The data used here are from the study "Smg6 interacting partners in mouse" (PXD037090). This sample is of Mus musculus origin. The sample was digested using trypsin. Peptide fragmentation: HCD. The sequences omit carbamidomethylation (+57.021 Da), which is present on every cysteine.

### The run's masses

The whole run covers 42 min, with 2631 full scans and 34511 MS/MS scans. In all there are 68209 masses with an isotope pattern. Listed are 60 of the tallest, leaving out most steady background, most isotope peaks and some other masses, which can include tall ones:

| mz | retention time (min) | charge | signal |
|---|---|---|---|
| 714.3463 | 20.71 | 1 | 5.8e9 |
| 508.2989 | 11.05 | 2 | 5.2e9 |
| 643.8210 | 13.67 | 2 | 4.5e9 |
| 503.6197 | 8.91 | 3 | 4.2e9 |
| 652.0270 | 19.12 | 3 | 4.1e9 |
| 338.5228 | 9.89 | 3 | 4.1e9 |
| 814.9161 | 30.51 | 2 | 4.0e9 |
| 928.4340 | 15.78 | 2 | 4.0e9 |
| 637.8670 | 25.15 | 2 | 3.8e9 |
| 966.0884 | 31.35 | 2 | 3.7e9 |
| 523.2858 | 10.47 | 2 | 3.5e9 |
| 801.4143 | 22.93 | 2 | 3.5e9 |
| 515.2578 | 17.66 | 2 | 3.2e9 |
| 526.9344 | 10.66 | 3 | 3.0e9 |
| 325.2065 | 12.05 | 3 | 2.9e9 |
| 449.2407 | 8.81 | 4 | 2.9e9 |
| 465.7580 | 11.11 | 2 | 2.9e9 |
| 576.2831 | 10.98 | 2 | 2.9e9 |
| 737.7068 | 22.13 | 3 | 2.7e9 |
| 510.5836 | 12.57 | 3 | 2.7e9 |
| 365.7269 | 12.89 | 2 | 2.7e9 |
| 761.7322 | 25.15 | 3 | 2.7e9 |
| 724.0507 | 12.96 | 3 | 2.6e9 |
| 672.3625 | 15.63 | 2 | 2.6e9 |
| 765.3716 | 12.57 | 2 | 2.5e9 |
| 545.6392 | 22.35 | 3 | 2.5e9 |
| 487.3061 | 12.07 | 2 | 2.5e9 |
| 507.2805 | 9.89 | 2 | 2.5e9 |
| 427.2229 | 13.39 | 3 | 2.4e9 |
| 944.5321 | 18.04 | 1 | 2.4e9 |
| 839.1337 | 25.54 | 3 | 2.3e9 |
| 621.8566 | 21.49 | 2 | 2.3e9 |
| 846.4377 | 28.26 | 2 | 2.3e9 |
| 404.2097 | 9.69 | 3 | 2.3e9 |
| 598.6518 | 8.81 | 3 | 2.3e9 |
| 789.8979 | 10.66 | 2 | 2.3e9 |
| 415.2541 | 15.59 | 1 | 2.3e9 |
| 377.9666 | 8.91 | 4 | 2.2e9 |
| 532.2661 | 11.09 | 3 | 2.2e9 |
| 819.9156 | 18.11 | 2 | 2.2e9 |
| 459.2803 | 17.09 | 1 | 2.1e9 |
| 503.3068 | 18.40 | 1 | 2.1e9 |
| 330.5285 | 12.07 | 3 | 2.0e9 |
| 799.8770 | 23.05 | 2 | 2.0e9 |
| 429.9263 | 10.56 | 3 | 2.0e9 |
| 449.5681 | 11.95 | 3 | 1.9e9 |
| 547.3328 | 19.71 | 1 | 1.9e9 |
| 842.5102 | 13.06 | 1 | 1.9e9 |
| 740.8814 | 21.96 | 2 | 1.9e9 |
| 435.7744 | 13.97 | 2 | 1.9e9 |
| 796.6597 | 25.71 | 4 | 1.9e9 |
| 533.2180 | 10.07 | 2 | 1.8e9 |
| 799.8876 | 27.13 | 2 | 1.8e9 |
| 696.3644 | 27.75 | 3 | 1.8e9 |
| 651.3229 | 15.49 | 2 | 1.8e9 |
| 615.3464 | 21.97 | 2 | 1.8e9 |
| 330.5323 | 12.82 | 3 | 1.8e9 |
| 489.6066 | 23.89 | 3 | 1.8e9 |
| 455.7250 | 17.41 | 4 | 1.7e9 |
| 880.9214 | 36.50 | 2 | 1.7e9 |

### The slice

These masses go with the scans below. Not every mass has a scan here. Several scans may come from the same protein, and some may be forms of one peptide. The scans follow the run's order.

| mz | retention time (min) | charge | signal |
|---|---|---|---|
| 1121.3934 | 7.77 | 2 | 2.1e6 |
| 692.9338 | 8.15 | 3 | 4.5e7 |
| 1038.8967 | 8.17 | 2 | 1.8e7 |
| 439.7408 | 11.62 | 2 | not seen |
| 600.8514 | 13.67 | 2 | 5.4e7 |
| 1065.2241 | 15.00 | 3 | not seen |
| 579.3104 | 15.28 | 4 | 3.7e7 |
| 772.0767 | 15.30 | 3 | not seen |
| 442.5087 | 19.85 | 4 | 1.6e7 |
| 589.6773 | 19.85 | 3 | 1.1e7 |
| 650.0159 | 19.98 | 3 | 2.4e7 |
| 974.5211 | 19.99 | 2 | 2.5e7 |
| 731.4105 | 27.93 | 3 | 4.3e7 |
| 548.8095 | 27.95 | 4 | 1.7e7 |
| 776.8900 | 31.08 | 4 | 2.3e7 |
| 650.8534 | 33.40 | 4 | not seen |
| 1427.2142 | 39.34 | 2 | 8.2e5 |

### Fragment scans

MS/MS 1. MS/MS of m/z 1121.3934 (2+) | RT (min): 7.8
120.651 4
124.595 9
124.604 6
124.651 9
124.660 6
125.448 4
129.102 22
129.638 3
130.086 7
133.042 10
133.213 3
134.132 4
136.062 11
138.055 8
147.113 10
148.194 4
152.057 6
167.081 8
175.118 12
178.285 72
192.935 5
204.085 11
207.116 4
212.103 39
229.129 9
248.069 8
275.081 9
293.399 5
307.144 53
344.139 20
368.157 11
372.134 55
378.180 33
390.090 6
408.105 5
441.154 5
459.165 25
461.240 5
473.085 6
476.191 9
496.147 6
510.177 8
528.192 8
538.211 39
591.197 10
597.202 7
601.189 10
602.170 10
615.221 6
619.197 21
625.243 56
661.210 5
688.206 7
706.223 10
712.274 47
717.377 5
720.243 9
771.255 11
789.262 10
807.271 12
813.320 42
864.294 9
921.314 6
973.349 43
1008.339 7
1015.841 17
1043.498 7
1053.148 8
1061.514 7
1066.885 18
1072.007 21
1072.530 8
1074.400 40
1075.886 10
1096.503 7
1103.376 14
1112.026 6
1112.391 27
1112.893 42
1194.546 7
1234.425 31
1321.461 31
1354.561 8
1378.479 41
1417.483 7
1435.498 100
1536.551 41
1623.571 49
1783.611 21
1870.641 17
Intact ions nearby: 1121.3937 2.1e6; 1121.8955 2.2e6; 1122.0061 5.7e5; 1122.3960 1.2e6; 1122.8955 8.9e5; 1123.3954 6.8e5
Interpreted peaks: 147.113: y1; 307.144: y2; 378.180: y3; 538.211: y4; 625.243: y5; 712.274: y6; 813.320: y7; 973.349: y8; 1074.400: y9; 1234.425: y10; 1321.461: y11; 1378.479: y12; 1435.498: y13; 1536.551: y14; 1623.571: y15; 1783.611: y16; 1870.641: y17; 1015.841: y18++; 212.103: b2; 372.134: b3; 459.165: b4; 619.197: b5; 706.223: b6; 807.271: b7; 864.294: b8; 921.314: b9; 1008.339: b10; 129.102: y1-H2O; 130.086: y1-NH3; 1417.483: y13-H2O; 441.154: b4-H2O; 601.189: b5-H2O; 602.170: b5-NH3; 688.206: b6-H2O; 789.262: b7-H2O; 344.139: a3; 591.197: a5; 1112.391: precursor-H2O++; 248.069: int CS; 275.081: int NC; 133.042: C(cam) immonium; 1112.893: precursor-H2O++ M+1
Peptide: PNCSCSTGGSCTCTSSCACK (99%)
Source protein: Metallothionein-1 (Mt1, P02802)

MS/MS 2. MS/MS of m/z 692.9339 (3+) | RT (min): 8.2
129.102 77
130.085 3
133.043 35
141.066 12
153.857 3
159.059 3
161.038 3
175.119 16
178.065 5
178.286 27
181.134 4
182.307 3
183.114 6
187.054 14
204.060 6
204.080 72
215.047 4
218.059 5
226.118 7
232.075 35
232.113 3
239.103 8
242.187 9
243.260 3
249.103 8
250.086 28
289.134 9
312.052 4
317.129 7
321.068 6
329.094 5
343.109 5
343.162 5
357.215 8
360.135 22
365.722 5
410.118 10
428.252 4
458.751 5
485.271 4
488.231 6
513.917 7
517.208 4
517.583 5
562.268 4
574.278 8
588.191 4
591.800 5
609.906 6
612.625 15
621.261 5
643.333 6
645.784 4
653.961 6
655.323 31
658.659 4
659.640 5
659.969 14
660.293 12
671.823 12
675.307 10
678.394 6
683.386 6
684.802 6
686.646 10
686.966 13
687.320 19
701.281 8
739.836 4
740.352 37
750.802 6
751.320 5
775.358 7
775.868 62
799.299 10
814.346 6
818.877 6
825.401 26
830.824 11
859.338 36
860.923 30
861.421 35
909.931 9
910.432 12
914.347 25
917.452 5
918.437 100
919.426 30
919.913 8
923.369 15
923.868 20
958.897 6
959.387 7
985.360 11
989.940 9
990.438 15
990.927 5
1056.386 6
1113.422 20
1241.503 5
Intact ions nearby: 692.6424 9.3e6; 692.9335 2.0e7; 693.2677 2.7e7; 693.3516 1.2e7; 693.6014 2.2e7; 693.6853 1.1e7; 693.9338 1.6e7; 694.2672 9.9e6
Interpreted peaks: 250.086: y2; 410.118: y3; 799.299: y6; 985.360: y8; 1056.386: y9; 1113.422: y10; 1241.503: y11; 621.261: y11++; 701.281: y12++; 750.802: y13++; 830.824: y14++; 859.338: y15++; 923.369: y16++; 958.897: y17++; 232.075: b2; 360.135: b3; 914.347: b16++; 343.109: b3-NH3; 133.043: a1; 204.080: a2; 317.129: int GCV; 923.868: y16++ M+1
Peptide: CAQGCVCKGAADKCTCCA (99%)
Source protein: Metallothionein-1 (Mt1, P02802)

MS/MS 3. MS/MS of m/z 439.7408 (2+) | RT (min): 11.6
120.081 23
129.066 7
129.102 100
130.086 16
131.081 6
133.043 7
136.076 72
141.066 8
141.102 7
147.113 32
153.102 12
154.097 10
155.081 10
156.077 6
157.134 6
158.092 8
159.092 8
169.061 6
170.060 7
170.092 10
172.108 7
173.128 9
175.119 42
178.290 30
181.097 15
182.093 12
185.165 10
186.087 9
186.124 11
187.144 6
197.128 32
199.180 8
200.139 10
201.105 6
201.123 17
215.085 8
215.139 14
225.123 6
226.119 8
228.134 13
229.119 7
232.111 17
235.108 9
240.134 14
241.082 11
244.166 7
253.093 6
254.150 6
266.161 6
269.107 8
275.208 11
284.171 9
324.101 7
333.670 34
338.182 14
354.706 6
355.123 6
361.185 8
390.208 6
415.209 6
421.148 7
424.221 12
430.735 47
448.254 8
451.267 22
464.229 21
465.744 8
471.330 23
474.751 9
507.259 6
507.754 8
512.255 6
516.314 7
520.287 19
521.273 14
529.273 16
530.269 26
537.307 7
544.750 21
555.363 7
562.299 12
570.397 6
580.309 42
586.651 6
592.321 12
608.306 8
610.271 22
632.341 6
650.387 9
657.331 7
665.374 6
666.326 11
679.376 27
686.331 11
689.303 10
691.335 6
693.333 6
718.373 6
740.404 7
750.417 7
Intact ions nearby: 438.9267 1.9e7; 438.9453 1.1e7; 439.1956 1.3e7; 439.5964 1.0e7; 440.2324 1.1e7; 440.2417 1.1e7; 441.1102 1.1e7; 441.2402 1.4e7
Interpreted peaks: 175.119: y1; 338.182: y2; 451.267: y3; 580.309: y4; 679.376: y5; 750.417: y6; 158.092: y1-NH3; 562.299: y4-H2O; 182.093: b2-H2O; 172.108: a2; 430.735: precursor-H2O++; 136.076: Y immonium
Peptide: QAVELYR (99%)
Source protein: Mitogen-activated protein kinase-binding protein 1 (Mapkbp1, Q6NS57)

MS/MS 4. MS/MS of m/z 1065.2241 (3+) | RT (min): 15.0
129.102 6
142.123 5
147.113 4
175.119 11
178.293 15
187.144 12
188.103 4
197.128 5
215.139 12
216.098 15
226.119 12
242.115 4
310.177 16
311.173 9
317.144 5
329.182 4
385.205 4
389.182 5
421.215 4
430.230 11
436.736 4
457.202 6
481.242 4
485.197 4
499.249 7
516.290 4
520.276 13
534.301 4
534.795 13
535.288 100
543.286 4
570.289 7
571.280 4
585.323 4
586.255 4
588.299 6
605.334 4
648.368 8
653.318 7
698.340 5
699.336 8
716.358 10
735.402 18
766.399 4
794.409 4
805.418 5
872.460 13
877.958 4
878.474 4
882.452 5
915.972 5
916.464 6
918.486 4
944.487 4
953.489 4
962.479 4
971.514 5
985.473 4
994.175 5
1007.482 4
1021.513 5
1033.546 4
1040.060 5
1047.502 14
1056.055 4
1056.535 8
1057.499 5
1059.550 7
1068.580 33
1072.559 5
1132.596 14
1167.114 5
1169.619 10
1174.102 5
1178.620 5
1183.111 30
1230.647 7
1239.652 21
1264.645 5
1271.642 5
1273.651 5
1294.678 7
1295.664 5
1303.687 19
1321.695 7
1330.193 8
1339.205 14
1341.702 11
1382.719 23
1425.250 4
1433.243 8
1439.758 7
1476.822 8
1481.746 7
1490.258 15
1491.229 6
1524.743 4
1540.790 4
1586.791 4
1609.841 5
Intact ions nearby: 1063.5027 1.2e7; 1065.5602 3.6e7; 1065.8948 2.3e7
Interpreted peaks: 147.113: y1; 310.177: y2; 535.288: y4; 648.368: y5; 735.402: y6; 872.460: y7; 436.736: y7++; 1068.580: y9; 534.795: y9++; 1169.619: y10; 585.323: y10++; 1341.702: y12; 877.958: y17++; 1040.060: y20++; 1132.596: y22++; 1183.111: y23++; 1239.652: y24++; 1303.687: y25++; 1339.205: y26++; 1382.719: y27++; 1433.243: y28++; 1490.258: y29++; 1540.790: y30++; 215.139: b2; 329.182: b3; 430.230: b4; 588.299: b6; 716.358: b7; 1439.758: b14; 1273.651: b26++; 1330.193: b27++; 129.102: y1-H2O; 421.215: y3-NH3; 953.489: y19-NH3++; 1174.102: y23-H2O++; 1230.647: y24-H2O++; 1294.678: y25-H2O++; 197.128: b2-H2O; 311.173: b3-H2O; 499.249: b5-H2O; 570.289: b6-H2O; 571.280: b6-NH3; 698.340: b7-H2O; 699.336: b7-NH3; 882.452: b18-H2O++; 1264.645: b26-H2O++; 1321.695: b27-NH3++; 187.144: a2; 1059.550: precursor-NH3+++; 188.103: int TN-CO; 216.098: int TN; 226.119: int PQ; 317.144: int TNT; 389.182: int PQY; 534.301: int PVHSI
Peptide: ITNTSAQITGQRPAPASSATATPVHSIPQYK (99%)
Source protein: Polyadenylate-binding protein (Pabpc2, Q62029)

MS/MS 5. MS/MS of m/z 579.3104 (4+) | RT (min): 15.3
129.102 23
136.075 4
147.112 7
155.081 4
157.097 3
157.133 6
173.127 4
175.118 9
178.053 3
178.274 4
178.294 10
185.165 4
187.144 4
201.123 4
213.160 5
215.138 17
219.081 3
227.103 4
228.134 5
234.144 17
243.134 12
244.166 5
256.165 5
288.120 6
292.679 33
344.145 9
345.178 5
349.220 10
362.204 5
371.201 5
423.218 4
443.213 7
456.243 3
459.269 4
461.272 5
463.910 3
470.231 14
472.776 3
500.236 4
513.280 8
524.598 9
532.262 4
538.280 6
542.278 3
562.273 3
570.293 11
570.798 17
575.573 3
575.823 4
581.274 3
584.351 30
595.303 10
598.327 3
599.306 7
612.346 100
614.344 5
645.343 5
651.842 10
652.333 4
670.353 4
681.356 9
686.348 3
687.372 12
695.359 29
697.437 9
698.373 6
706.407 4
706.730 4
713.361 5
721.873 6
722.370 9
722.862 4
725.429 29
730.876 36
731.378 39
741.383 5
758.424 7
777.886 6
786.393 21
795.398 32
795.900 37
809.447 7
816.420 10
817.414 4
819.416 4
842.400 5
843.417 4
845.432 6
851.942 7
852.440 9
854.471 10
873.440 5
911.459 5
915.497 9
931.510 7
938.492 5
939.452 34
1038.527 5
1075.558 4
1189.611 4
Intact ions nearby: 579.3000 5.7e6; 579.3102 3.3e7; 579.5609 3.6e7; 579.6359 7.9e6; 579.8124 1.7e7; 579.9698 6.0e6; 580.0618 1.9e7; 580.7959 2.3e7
Interpreted peaks: 147.112: y1; 234.144: y2; 362.204: y3; 461.272: y4; 681.356: y6; 809.447: y7; 938.492: y8; 1075.558: y9; 538.280: y9++; 595.303: y10++; 651.842: y11++; 695.359: y12++; 463.910: y12+++; 730.876: y13++; 795.398: y14++; 851.942: y15++; 513.280: b5; 612.346: b6; 725.429: b7; 854.471: b8; 129.102: y1-H2O; 345.178: y3-NH3; 686.348: y12-H2O++; 721.873: y13-H2O++; 722.370: y13-NH3++; 786.393: y14-H2O++; 157.133: a2; 584.351: a6; 697.437: a7; 157.097: int GV; 173.127: int SI-CO; 185.165: int VI-CO; 201.123: int SI; 213.160: int VI; 215.138: int IE-CO; 228.134: int IN; 243.134: int IE; 288.120: int EAS; 136.075: Y immonium; 731.378: y13++ M+1; 795.900: y14++ M+1; 852.440: y15++ M+1
Peptide: AIRDGVIEASINHEKGYVQSK (99%)
Source protein: 26S proteasome non-ATPase regulatory subunit 3 (Psmd3, P14685)

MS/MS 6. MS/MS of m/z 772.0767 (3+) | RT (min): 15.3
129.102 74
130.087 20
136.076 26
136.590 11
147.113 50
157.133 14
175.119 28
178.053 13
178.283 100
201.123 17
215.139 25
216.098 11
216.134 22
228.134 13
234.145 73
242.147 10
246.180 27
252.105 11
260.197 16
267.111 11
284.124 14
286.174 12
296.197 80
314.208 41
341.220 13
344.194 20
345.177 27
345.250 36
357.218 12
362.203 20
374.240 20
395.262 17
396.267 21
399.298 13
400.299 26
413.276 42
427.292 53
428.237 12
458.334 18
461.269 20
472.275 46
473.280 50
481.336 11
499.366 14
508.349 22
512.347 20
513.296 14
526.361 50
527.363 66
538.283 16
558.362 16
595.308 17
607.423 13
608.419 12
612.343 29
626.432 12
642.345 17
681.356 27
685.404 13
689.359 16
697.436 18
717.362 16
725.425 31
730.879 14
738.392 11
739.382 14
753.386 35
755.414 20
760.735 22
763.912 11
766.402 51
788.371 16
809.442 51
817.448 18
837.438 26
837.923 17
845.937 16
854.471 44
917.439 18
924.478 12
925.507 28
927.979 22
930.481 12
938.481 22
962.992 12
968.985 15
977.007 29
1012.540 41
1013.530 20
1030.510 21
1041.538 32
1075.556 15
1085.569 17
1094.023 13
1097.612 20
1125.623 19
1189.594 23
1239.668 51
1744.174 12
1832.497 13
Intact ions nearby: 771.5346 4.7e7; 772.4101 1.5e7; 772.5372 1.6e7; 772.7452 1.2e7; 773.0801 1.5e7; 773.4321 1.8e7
Same neutral mass as scan 5, at another charge and at about the same time. Shared peaks include scan 5's y4, y6, y7, y8, y9, y9++, y10++ and y13++.
Interpreted peaks: 147.113: y1; 234.145: y2; 362.203: y3; 461.269: y4; 681.356: y6; 809.442: y7; 938.481: y8; 1075.556: y9; 538.283: y9++; 1189.594: y10; 595.308: y10++; 730.879: y13++; 612.343: b6; 725.425: b7; 854.471: b8; 925.507: b9; 1012.540: b10; 1125.623: b11; 1239.668: b12; 753.386: b14++; 817.448: b15++; 845.937: b16++; 977.007: b18++; 129.102: y1-H2O; 130.087: y1-NH3; 216.134: y2-H2O; 344.194: y3-H2O; 345.177: y3-NH3; 837.438: b8-NH3; 157.133: a2; 697.436: a7; 766.402: precursor-NH3+++; 136.076: Y immonium
Peptide: AIRDGVIEASINHEKGYVQSK (99%)
Source protein: 26S proteasome non-ATPase regulatory subunit 3 (Psmd3, P14685)

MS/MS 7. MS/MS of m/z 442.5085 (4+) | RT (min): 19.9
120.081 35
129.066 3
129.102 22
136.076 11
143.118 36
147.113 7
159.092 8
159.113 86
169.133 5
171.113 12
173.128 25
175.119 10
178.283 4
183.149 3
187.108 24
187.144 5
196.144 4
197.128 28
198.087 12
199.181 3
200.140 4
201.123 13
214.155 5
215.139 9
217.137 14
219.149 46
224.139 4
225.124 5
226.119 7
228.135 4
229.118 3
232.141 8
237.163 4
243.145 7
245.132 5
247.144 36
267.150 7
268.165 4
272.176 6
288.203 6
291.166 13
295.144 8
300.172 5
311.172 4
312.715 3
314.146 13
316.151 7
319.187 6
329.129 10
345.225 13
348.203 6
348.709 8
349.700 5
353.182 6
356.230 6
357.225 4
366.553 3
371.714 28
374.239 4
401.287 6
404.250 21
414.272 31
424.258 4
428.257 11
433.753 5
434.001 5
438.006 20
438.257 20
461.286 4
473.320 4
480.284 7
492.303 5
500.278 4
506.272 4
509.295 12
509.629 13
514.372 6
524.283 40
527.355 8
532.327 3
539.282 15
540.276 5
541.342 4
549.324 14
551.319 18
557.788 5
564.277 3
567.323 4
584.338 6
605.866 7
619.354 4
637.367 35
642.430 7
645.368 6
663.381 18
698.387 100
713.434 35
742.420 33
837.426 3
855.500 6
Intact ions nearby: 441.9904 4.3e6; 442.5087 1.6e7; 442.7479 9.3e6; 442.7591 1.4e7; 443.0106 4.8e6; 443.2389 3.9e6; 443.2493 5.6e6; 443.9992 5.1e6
Interpreted peaks: 175.119: y1; 232.141: y2; 345.225: y3; 473.320: y4; 237.163: y4++; 645.368: y6; 742.420: y7; 371.714: y7++; 855.500: y8; 428.257: y8++; 492.303: y9++; 549.324: y10++; 366.553: y10+++; 605.866: y11++; 404.250: y11+++; 663.381: y12++; 480.284: y13+++; 509.295: y14+++; 224.139: b2-H2O; 225.124: b2-NH3; 311.172: b3-H2O; 424.258: b4-H2O; 539.282: b5-H2O; 214.155: a2; 438.006: precursor-H2O++++; 438.257: precursor-NH3++++; 268.165: int LPG; 316.151: int SLD; 356.230: int INK; 509.629: y14+++ M+1
Peptide: QLSLDINKLPGDKLGR (99%)
Source protein: Bromodomain testis-specific protein (Brdt, Q91Y44)

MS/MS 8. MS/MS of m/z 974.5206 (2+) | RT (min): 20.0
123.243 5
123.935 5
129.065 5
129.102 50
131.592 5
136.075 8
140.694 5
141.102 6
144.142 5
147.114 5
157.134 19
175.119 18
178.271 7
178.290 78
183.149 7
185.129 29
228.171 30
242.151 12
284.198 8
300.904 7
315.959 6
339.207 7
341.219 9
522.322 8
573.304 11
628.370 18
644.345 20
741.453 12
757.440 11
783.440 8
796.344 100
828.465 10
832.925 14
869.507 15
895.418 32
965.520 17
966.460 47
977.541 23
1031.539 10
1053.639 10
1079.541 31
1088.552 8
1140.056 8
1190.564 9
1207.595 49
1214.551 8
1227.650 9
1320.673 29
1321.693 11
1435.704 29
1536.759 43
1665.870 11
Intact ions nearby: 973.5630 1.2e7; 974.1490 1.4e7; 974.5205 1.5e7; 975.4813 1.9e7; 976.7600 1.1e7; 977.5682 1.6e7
Interpreted peaks: 175.119: y1; 796.344: y7; 895.418: y8; 966.460: y9; 1079.541: y10; 1207.595: y11; 1320.673: y12; 1435.704: y13; 1536.759: y14; 832.925: y15++; 185.129: b2; 284.198: b3; 628.370: b6; 741.453: b7; 869.507: b8; 1053.639: b10; 1190.564: y11-NH3; 157.134: a2; 965.520: precursor-H2O++; 228.171: int VK; 242.151: int IQ; 136.075: Y immonium
Peptide: AIVKTDIQIAVPSGCYGR (99%)
Source protein: Deoxyuridine 5'-triphosphate nucleotidohydrolase (Dut, Q9CQ43)

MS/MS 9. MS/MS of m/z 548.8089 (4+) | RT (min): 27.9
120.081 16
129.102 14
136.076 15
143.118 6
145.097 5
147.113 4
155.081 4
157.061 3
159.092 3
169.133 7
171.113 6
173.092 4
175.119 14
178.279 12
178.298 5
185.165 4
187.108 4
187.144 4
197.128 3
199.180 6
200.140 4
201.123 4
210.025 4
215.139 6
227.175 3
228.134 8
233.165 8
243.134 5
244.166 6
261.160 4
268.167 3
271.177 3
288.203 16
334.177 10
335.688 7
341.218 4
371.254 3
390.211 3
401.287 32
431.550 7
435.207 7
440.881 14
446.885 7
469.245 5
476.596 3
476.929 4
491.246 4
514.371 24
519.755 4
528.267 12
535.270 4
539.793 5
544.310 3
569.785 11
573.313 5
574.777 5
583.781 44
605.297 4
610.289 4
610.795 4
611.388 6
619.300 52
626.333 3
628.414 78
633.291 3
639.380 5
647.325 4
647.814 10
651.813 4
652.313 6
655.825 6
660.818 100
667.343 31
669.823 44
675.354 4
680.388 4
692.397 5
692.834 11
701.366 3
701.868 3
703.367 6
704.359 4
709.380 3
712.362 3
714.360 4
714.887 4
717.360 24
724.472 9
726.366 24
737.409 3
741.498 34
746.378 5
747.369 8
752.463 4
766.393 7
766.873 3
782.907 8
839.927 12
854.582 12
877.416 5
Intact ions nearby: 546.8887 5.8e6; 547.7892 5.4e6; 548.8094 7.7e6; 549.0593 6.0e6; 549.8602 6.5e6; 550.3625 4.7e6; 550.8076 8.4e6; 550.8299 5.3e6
Interpreted peaks: 175.119: y1; 288.203: y2; 401.287: y3; 514.371: y4; 628.414: y5; 741.498: y6; 371.254: y6++; 854.582: y7; 173.092: b2; 680.388: b6; 491.246: b9++; 519.755: b10++; 583.781: b11++; 619.300: b12++; 669.823: b13++; 446.885: b13+++; 726.366: b14++; 782.907: b15++; 839.927: b16++; 271.177: y2-NH3; 611.388: y5-NH3; 724.472: y6-NH3; 155.081: b2-H2O; 574.777: b11-H2O++; 610.289: b12-H2O++; 660.818: b13-H2O++; 717.360: b14-H2O++; 145.097: a2; 544.310: precursor-H2O++++; 187.144: int TL-CO; 197.128: int TL-H2O; 199.180: int LL-CO; 200.140: int LN-CO; 215.139: int TL; 227.175: int LL; 228.134: int LN; 341.218: int LLN; 610.795: b12-H2O++ M+1
Peptide: TATLRHDADGQATLLNLLLR (99%)
Source protein: 26S proteasome non-ATPase regulatory subunit 3 (Psmd3, P14685)

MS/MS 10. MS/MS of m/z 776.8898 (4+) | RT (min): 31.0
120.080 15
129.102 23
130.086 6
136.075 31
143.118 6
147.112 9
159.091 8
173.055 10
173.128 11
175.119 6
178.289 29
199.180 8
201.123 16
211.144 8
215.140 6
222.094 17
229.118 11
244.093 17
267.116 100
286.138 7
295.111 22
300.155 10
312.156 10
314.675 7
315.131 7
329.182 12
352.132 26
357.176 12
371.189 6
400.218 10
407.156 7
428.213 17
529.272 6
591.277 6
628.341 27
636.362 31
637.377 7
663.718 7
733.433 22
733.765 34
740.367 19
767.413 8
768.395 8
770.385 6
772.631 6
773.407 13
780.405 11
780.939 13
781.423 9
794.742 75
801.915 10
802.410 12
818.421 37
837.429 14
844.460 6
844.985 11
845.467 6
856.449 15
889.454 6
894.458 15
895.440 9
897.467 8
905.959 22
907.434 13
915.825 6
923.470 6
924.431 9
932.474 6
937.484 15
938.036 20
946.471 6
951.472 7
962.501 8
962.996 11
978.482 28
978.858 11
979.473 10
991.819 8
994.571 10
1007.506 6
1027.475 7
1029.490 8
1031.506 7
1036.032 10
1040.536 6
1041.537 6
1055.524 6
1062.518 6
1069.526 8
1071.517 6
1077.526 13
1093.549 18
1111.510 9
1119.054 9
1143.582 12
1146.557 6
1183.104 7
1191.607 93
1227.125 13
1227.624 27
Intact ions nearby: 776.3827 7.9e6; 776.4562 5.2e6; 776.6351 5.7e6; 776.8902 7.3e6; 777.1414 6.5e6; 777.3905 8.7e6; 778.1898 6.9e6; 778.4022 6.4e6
Interpreted peaks: none
Peptide: unidentified

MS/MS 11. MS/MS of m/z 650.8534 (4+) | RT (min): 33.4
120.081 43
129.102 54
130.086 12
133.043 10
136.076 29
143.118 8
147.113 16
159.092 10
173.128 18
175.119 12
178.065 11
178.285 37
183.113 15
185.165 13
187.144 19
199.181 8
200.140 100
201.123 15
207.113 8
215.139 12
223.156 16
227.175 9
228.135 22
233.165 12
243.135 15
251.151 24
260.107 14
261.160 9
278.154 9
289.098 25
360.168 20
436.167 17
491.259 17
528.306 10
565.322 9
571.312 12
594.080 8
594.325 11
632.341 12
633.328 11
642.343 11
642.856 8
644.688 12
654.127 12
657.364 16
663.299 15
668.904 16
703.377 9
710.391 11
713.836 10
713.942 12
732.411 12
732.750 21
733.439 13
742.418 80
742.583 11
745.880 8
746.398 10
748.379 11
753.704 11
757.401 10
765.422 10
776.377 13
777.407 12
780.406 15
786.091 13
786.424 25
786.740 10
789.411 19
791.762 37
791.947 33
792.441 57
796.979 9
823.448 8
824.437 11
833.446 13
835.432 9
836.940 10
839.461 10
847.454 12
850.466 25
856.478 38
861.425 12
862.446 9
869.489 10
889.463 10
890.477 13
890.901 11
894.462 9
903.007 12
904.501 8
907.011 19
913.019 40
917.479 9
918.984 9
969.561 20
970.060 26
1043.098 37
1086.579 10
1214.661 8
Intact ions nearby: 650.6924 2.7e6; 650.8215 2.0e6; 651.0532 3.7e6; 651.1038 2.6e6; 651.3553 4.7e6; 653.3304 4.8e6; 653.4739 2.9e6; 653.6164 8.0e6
Interpreted peaks: 360.168: y3; 1086.579: y9; 1214.661: y10; 657.364: y11++; 742.418: y13++; 791.947: y14++; 528.306: y14+++; 856.478: y15++; 571.312: y15+++; 913.019: y16++; 969.561: y17++; 1043.098: y18++; 791.762: y20+++; 228.135: b2; 663.299: b5; 776.377: b6; 889.463: b7; 904.501: y16-NH3++; 200.140: a2; 748.379: a6; 436.167: int CQF; 120.081: F immonium; 133.043: C(cam) immonium; 970.060: y17++ M+1
Peptide: NICQFLLEVGIVKEEQLKVHGF (99%)
Source protein: Eukaryotic translation initiation factor 1b (Eif1b, Q9CXU9)

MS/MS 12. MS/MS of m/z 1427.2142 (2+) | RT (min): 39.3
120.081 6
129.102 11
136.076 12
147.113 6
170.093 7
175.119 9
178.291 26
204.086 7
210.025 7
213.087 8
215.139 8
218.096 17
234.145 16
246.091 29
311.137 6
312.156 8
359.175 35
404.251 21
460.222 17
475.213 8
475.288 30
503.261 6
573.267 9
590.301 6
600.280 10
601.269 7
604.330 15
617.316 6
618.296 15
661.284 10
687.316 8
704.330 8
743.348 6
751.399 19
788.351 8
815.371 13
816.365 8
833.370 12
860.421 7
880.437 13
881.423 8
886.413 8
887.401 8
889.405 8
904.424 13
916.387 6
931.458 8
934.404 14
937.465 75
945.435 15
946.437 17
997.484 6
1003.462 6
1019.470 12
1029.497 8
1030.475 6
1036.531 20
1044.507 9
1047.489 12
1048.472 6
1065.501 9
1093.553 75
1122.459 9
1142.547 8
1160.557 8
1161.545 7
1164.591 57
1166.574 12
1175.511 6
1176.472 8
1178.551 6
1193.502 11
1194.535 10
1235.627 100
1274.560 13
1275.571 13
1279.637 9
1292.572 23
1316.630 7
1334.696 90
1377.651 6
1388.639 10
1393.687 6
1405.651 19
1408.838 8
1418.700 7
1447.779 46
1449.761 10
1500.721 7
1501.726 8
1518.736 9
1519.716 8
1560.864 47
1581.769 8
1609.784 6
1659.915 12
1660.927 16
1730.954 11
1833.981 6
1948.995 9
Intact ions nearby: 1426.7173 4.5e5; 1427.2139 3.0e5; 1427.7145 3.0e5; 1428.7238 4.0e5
Interpreted peaks: none
Peptide: no peptide assigned

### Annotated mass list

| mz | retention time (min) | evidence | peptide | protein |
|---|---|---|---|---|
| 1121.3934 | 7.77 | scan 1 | PNCSCSTGGSCTCTSSCACK | Mt1 |
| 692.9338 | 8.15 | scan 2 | CAQGCVCKGAADKCTCCA | Mt1 |
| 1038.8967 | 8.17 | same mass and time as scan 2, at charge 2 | CAQGCVCKGAADKCTCCA | Mt1 |
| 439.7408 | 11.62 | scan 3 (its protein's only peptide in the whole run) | QAVELYR | Mapkbp1 (rests on one peptide) |
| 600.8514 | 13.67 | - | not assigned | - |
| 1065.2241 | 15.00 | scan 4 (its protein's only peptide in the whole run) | ITNTSAQITGQRPAPASSATATPVHSIPQYK | Pabpc2 (rests on one peptide) |
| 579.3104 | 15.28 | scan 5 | AIRDGVIEASINHEKGYVQSK | Psmd3 |
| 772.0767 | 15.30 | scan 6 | AIRDGVIEASINHEKGYVQSK | Psmd3 |
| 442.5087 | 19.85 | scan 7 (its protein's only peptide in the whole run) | QLSLDINKLPGDKLGR | Brdt (rests on one peptide) |
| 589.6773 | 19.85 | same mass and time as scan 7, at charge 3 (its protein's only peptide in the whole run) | QLSLDINKLPGDKLGR | Brdt (rests on one peptide) |
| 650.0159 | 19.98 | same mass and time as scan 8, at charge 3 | AIVKTDIQIAVPSGCYGR | Dut |
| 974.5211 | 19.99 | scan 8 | AIVKTDIQIAVPSGCYGR | Dut |
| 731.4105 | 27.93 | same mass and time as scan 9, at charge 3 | TATLRHDADGQATLLNLLLR | Psmd3 |
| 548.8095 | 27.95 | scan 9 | TATLRHDADGQATLLNLLLR | Psmd3 |
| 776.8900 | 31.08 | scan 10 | not assigned | - |
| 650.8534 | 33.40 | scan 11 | NICQFLLEVGIVKEEQLKVHGF | Eif1b |
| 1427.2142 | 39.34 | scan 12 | not assigned | - |

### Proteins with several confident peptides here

- Scans 1 and 2: 2 peptides of Metallothionein-1 (Mt1, P02802). These scans cover residues 3-22 and 44-61 of its 61 residues.
- Scans 5, 6 and 9: 2 peptides of 26S proteasome non-ATPase regulatory subunit 3 (Psmd3, P14685). These scans cover residues 233-252 and 437-457 of its 530 residues.